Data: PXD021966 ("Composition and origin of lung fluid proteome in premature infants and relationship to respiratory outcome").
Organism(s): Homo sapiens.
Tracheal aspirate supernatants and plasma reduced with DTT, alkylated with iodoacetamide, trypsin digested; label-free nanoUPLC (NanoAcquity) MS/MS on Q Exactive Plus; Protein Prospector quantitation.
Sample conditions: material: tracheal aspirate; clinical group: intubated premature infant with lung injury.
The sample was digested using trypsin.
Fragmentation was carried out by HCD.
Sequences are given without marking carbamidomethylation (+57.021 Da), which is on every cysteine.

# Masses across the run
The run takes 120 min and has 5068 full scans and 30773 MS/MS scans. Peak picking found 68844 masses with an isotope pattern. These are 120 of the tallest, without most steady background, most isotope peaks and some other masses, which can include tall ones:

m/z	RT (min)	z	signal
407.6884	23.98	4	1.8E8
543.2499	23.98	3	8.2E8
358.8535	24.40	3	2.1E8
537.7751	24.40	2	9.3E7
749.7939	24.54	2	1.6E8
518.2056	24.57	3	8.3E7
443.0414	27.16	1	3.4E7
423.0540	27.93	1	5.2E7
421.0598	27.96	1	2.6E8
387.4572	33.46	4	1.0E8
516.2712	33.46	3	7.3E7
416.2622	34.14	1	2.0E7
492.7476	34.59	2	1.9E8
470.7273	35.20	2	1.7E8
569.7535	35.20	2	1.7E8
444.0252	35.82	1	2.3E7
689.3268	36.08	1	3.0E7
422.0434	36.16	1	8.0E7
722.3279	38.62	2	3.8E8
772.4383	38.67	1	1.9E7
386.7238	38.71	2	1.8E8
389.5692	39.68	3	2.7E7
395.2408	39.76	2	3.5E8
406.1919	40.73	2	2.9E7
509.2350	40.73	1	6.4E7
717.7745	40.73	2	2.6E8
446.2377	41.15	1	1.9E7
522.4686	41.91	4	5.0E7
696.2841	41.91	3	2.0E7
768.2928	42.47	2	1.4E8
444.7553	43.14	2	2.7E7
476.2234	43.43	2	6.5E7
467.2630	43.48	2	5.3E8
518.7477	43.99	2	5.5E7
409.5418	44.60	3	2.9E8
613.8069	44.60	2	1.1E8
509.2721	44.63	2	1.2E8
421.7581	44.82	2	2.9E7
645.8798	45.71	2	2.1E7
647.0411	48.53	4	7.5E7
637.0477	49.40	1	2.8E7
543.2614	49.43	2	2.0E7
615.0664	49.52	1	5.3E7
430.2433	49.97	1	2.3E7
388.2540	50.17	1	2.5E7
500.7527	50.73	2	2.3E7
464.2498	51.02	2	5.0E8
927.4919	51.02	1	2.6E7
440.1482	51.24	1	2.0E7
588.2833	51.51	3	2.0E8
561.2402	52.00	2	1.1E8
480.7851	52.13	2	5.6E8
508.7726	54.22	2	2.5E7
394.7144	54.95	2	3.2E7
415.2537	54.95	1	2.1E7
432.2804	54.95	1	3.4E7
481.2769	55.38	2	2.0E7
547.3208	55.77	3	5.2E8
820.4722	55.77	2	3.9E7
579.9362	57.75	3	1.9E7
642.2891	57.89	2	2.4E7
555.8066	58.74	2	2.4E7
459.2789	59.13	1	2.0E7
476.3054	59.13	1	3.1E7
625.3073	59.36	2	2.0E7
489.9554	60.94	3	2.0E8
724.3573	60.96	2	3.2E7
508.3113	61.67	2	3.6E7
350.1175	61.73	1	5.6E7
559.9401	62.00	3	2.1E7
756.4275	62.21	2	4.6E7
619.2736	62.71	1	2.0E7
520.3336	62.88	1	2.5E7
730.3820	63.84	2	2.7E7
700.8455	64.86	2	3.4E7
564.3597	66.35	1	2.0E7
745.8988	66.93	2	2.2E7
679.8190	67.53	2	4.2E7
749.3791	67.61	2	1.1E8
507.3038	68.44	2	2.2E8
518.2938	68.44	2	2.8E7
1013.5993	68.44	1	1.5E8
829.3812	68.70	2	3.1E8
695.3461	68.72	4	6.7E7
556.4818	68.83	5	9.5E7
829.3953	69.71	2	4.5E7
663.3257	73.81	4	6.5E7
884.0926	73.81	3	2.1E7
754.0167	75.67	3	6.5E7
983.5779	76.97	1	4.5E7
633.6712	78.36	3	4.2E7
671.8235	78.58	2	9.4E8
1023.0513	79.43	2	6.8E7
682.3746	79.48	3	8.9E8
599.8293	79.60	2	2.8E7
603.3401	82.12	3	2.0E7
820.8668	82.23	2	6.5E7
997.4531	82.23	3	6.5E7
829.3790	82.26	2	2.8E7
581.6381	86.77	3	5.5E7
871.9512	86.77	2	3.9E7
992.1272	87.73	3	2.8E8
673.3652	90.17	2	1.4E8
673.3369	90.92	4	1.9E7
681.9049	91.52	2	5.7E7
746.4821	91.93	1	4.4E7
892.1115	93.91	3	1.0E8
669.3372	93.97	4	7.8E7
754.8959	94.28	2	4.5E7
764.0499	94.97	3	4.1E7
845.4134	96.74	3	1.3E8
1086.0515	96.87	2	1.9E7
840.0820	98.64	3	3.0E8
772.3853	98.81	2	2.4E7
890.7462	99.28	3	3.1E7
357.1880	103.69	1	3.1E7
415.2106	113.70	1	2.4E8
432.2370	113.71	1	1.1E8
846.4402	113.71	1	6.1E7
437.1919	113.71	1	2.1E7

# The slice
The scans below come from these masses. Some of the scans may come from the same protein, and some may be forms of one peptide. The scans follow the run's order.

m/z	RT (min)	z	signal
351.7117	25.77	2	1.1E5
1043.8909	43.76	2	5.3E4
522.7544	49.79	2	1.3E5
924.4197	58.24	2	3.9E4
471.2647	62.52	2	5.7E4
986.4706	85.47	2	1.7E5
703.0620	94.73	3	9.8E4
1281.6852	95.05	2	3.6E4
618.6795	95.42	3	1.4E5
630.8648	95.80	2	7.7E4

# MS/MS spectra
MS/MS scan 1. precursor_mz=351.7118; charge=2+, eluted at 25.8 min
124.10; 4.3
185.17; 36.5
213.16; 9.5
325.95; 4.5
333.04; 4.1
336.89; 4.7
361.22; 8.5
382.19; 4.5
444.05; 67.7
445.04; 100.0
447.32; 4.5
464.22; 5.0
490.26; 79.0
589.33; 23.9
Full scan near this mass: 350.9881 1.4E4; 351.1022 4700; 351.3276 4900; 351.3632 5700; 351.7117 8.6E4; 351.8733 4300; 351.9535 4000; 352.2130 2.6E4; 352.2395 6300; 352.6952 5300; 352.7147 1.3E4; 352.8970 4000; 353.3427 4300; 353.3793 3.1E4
Putative peptide: LVSANAK [60%]
Source protein: Cortactin-binding protein 2 (CTTNBP2, Q8WZ74), if the peptide is right
Peak assignments: y5 at 490.26 | y6 at 589.33 | b2 at 213.16 | a2 at 185.17

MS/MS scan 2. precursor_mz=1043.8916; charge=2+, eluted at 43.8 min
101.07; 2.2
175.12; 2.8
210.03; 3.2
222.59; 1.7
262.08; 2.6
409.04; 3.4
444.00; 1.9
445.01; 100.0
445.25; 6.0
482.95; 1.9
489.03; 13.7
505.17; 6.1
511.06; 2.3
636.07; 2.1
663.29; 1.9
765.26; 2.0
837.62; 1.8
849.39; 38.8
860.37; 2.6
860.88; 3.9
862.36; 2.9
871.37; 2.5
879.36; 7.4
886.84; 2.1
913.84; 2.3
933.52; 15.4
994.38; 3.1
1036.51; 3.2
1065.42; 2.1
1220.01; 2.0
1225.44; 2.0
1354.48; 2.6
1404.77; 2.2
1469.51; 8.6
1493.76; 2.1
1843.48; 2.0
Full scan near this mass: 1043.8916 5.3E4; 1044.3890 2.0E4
Putative peptide: TCQDIDECADSEACGEAR [90%]
Source protein: Growth arrest-specific protein 6 (GAS6, Q14393)
Peak assignments: y1 at 175.12 | y6 at 663.29 | y8 at 879.36 | y9 at 994.38 | y10 at 1065.42 | y11 at 1225.44 | y12 at 1354.48 | y13 at 1469.51 | b2 at 262.08 | b4 at 505.17 | immonium Q at 101.07

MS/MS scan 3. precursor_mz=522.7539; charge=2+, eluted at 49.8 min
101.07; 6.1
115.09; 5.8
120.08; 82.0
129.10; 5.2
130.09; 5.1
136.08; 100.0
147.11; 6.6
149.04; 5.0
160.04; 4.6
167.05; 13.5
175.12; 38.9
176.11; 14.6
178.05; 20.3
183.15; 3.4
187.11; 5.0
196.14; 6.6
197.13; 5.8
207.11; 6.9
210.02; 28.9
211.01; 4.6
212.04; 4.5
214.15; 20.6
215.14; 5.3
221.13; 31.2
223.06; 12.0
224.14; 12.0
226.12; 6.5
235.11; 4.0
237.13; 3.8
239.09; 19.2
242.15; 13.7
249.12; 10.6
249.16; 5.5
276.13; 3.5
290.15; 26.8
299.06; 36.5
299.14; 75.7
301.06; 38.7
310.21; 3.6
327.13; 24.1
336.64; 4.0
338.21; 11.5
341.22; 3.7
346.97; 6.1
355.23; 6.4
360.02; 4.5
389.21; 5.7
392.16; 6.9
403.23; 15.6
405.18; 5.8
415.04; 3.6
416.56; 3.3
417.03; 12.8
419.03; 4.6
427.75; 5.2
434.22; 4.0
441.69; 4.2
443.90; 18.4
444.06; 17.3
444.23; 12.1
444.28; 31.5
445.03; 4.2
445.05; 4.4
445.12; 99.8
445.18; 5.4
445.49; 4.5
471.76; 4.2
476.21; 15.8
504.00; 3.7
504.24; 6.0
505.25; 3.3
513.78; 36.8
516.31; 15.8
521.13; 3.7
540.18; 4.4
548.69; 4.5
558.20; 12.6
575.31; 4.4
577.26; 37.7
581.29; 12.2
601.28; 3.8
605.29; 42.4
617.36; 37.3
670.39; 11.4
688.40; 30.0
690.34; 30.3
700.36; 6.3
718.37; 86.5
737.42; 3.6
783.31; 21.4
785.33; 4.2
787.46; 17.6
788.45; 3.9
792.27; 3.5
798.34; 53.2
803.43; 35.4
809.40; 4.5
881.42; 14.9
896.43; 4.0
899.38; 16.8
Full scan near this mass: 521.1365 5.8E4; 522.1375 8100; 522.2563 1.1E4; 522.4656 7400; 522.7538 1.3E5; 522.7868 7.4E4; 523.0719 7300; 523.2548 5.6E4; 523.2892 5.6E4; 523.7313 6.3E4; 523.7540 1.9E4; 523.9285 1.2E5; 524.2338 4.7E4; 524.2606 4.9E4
Putative peptide: YYLTDVDR [98%]
Source protein: Guanine nucleotide-binding protein subunit alpha-11 (GNA11, P29992)
Peak assignments: y1 at 175.12 | y2 at 290.15 | y3 at 389.21 | y4 at 504.24 | y5 at 605.29 | y6 at 718.37 | b2 at 327.13 | y6-H2O at 700.36 | a2 at 299.14 | immonium Y at 136.08
Probable co-eluting peptide: QLLLTADDR/2 at m/z 522.79, with b2 at 242.15 | b3 at 355.23 | y3 at 405.18 | y4 at 476.21 | y5 at 577.26 | y6 at 690.34 | y7 at 803.43

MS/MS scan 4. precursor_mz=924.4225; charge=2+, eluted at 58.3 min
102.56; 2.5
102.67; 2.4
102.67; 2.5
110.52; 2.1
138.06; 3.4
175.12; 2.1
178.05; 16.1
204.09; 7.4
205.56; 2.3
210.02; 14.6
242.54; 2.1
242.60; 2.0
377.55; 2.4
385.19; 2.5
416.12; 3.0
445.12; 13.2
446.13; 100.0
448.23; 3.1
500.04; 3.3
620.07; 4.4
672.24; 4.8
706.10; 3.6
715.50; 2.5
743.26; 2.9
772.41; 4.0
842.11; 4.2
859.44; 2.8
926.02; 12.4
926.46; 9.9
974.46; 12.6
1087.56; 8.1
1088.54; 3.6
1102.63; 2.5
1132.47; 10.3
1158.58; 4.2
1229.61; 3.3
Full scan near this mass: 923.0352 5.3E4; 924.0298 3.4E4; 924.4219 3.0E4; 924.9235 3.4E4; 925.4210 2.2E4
Putative peptide: ESCGGQAAIDSPNLCLR [99%]
Source protein: Transmembrane protein 190 (TMEM190, Q8WZ59)
Peak assignments: y1 at 175.12 | y3 at 448.23 | y6 at 772.41 | y7 at 859.44 | y8 at 974.46 | y9 at 1087.56 | y10 at 1158.58 | y11 at 1229.61 | b4-H2O at 416.12 | b7-H2O at 672.24 | b8-H2O at 743.26

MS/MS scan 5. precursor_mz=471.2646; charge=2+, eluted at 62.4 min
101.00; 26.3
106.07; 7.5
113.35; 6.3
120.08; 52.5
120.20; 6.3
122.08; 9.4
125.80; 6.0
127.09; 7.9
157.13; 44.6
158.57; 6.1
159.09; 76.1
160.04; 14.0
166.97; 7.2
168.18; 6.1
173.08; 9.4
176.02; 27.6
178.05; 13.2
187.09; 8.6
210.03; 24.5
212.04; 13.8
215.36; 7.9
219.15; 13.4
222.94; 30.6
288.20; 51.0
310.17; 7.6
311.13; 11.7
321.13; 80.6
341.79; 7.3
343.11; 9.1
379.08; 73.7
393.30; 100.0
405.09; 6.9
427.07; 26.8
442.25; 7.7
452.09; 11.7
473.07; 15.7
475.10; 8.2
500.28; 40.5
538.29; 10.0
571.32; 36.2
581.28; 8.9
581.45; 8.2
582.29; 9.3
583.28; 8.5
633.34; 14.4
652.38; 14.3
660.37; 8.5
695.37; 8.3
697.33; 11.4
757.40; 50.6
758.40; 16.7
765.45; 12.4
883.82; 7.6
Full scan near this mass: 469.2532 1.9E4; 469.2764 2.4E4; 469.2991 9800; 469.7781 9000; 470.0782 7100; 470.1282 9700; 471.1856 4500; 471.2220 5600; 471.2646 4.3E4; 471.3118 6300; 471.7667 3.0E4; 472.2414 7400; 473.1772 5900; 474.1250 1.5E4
Putative peptide: ALWAPDLR [98%]
Source protein: Growth arrest-specific protein 6 (GAS6, Q14393)
Peak assignments: y2 at 288.20 | y4 at 500.28 | y5 at 571.32 | y6 at 757.40 | b4 at 442.25 | a2 at 157.13 | immonium W at 159.09

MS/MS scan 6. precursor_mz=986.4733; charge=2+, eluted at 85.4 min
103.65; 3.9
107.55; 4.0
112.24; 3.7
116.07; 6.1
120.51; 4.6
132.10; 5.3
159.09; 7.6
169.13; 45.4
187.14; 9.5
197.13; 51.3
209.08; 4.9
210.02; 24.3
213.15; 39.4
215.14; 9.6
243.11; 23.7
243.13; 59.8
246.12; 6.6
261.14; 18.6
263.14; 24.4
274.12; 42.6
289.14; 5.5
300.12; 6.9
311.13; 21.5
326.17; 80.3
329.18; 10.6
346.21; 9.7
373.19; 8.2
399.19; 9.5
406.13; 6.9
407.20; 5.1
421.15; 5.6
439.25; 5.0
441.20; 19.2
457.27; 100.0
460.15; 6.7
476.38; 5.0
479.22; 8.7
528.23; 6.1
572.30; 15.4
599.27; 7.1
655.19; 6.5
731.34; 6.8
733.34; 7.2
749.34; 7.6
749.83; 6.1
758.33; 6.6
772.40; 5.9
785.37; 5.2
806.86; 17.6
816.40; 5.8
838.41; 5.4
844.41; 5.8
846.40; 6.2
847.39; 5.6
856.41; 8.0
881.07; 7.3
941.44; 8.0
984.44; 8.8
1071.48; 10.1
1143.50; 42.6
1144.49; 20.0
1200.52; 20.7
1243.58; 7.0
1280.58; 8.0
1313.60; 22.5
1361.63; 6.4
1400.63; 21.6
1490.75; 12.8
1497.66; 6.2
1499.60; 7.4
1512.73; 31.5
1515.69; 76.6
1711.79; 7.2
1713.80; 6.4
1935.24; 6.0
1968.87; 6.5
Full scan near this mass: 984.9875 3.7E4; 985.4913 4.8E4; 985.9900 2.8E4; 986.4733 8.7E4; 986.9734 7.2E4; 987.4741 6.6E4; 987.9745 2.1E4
Putative peptide: SWVPHTFESELSDPVEL [99%]
Source protein: Alpha-1B-glycoprotein (A1BG, P04217)
Peak assignments: y1 at 132.10 | y2 at 261.14 | y4 at 457.27 | y5 at 572.30 | y7 at 772.40 | b2 at 274.12 | b3 at 373.19 | b8 at 984.44 | b9 at 1071.48 | b10 at 1200.52 | b11 at 1313.60 | b12 at 1400.63 | b13 at 1515.69 | b13(2+) at 758.33 | b14(2+) at 806.86 | b15 at 1711.79 | b15(2+) at 856.41 | y2-H2O at 243.13 | y4-H2O at 439.25 | b13-H2O at 1497.66 | b13-H2O(2+) at 749.34 | b15-H2O(2+) at 847.39 | a2 at 246.12 | int(VP-CO) at 169.13 | int(VP) at 197.13 | int(SDP) at 300.12 | int(PVE) at 326.17 | int(SDPV) at 399.19 | int(DPVE) at 441.20 | immonium W at 159.09

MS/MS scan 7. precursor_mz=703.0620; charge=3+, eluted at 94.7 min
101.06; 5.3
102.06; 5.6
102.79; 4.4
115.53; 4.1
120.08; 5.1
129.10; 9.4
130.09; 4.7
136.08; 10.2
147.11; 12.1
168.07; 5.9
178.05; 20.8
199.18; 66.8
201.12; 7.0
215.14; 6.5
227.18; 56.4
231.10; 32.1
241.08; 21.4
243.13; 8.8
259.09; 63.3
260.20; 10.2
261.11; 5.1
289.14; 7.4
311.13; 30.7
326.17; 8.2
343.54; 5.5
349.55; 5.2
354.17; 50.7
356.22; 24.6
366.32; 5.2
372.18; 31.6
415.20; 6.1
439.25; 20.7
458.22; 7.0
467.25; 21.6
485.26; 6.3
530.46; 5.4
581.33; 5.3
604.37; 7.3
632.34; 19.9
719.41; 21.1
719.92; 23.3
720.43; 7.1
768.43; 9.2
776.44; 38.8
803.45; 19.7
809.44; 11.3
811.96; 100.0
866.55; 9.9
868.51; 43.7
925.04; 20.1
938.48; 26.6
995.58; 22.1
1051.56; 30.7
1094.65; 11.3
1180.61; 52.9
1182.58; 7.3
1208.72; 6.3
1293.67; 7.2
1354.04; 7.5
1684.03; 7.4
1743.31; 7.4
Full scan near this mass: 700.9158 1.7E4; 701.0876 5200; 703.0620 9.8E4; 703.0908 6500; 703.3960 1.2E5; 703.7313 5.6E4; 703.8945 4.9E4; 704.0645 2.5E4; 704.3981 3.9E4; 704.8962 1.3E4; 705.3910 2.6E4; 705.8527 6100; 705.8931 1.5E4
Putative peptide: EELLANTELVEHITAALIK [99%]
Source protein: Intraflagellar transport protein 172 homolog (IFT172, Q9UG01)
Peak assignments: y1 at 147.11 | y2 at 260.20 | y8 at 866.55 | y9 at 995.58 | y10 at 1094.65 | y11(2+) at 604.37 | y13(2+) at 719.41 | y14(2+) at 776.44 | y15(2+) at 811.96 | y16(2+) at 868.51 | y17(2+) at 925.04 | b2 at 259.09 | b3 at 372.18 | b4 at 485.26 | y1-H2O at 129.10 | y1-NH3 at 130.09 | y15-NH3(2+) at 803.45 | b2-H2O at 241.08 | b3-H2O at 354.17 | b4-H2O at 467.25 | a1 at 102.06 | a2 at 231.10 | int(LL-CO) at 199.18 | int(IT) at 215.14 | int(LL) at 227.18 | int(EL) at 243.13 | int(ELL) at 356.22 | int(NTEL) at 458.22 | y13(2+) M+1 at 719.92

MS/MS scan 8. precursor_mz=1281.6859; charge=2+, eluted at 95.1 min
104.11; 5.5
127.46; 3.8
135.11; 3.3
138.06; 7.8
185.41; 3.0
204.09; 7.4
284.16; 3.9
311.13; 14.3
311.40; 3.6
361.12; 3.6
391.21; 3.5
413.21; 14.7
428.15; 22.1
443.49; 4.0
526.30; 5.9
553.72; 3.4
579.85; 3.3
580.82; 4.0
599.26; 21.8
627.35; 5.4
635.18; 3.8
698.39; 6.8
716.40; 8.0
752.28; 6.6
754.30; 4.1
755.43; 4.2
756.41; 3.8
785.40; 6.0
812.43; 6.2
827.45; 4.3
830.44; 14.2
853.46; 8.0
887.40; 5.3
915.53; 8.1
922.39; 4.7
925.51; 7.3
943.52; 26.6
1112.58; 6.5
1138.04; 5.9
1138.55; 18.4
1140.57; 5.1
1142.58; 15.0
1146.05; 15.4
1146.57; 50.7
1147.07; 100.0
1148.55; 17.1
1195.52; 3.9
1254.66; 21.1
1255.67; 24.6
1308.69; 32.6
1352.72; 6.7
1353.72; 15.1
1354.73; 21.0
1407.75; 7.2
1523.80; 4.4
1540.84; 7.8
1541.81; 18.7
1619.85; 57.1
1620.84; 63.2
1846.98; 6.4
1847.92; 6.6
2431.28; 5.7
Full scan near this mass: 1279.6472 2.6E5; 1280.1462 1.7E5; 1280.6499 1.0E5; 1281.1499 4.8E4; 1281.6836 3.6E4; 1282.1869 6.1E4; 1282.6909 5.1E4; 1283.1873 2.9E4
Putative peptide: SPVLTFAGGLPDVPVTSAPVTAFYR [90%]
Source protein: Growth arrest-specific protein 6 (GAS6, Q14393)
Peak assignments: y6 at 756.41 | y7 at 853.46 | y10 at 1112.58 | y12 at 1308.69 | y13 at 1407.75 | y15 at 1619.85 | y18 at 1846.98 | b3 at 284.16 | b7 at 716.40 | b9 at 830.44 | b10 at 943.52 | b13 at 1254.66 | b6-H2O at 627.35 | b7-H2O at 698.39 | b9-H2O at 812.43 | b10-H2O at 925.51 | b17-H2O at 1620.84 | a10 at 915.53 | b13 M+1 at 1255.67

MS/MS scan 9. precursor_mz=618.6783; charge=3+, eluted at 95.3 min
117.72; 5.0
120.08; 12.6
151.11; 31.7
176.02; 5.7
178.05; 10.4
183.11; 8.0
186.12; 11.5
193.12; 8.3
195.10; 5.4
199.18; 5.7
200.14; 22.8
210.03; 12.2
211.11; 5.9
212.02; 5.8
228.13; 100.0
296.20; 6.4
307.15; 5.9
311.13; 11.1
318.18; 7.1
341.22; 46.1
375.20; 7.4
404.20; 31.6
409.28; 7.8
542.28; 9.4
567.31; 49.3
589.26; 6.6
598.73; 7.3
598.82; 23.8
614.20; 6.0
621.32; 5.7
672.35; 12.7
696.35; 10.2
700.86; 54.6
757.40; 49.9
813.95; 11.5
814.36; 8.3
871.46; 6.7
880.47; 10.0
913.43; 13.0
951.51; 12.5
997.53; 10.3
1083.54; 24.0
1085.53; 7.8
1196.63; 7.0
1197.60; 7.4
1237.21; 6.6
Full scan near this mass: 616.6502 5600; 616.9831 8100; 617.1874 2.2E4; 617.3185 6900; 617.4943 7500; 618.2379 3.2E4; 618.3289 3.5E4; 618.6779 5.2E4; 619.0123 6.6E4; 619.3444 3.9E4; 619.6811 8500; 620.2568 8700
Putative peptide: INLLGFLGLVHCLPCK [99%]
Source protein: Follistatin-related protein 3 (FSTL3, O95633)
Peak assignments: y2 at 307.15 | y3 at 404.20 | y7 at 913.43 | y9 at 1083.54 | y9(2+) at 542.28 | y10 at 1196.63 | y10(2+) at 598.82 | y11(2+) at 672.35 | y12(2+) at 700.86 | y13(2+) at 757.40 | y14(2+) at 813.95 | b2 at 228.13 | b3 at 341.22 | b2-NH3 at 211.11 | a2 at 200.14 | int(GFLG) at 375.20 | immonium F at 120.08

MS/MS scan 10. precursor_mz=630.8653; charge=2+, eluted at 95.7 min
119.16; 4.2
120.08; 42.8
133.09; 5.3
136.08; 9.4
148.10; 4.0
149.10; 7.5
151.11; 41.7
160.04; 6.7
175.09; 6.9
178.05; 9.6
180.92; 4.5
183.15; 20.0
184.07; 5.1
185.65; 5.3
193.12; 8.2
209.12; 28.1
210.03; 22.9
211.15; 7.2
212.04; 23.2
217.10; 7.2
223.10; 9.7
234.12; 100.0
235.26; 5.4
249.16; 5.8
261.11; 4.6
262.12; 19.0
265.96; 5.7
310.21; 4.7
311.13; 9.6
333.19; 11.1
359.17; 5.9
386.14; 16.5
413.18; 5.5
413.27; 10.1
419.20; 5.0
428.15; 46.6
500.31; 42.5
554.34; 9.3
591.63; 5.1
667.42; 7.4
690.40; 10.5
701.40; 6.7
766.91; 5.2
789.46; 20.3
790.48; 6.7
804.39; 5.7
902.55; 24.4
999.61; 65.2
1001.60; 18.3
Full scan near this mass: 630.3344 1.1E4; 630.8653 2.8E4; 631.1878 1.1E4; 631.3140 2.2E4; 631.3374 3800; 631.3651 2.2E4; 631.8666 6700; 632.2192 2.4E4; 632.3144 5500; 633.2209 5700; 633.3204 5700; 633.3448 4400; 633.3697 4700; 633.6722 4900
Putative peptide: NFPLVMLIWK [98%]
Source protein: Aldehyde dehydrogenase 1A1 (ALDH1A1, P00352)
Peak assignments: y2 at 333.19 | y5 at 690.40 | y6 at 789.46 | y7 at 902.55 | y8 at 999.61 | y8(2+) at 500.31 | b2 at 262.12 | b3 at 359.17 | a2 at 234.12 | int(PL-CO) at 183.15 | int(PL) at 211.15 | int(PLV) at 310.21 | int(PLVML) at 554.34 | int(PLVMLI) at 667.42 | immonium F at 120.08

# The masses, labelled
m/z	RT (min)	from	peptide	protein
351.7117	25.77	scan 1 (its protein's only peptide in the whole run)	LVSANAK (uncertain)	CTTNBP2, if the peptide is right (rests on one peptide)
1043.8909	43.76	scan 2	TCQDIDECADSEACGEAR	GAS6
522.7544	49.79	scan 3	YYLTDVDR	GNA11
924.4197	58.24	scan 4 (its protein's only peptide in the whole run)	ESCGGQAAIDSPNLCLR	TMEM190 (rests on one peptide)
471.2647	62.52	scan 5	ALWAPDLR	GAS6
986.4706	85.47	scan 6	SWVPHTFESELSDPVEL	A1BG
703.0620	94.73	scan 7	EELLANTELVEHITAALIK	IFT172
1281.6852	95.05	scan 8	SPVLTFAGGLPDVPVTSAPVTAFYR	GAS6
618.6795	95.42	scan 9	INLLGFLGLVHCLPCK	FSTL3
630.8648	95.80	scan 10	NFPLVMLIWK	ALDH1A1

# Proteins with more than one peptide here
- Scans 2, 5 and 8: 3 peptides of Growth arrest-specific protein 6 (GAS6, Q14393). These scans cover residues 194-211, 524-531 and 617-641 of its 678 residues.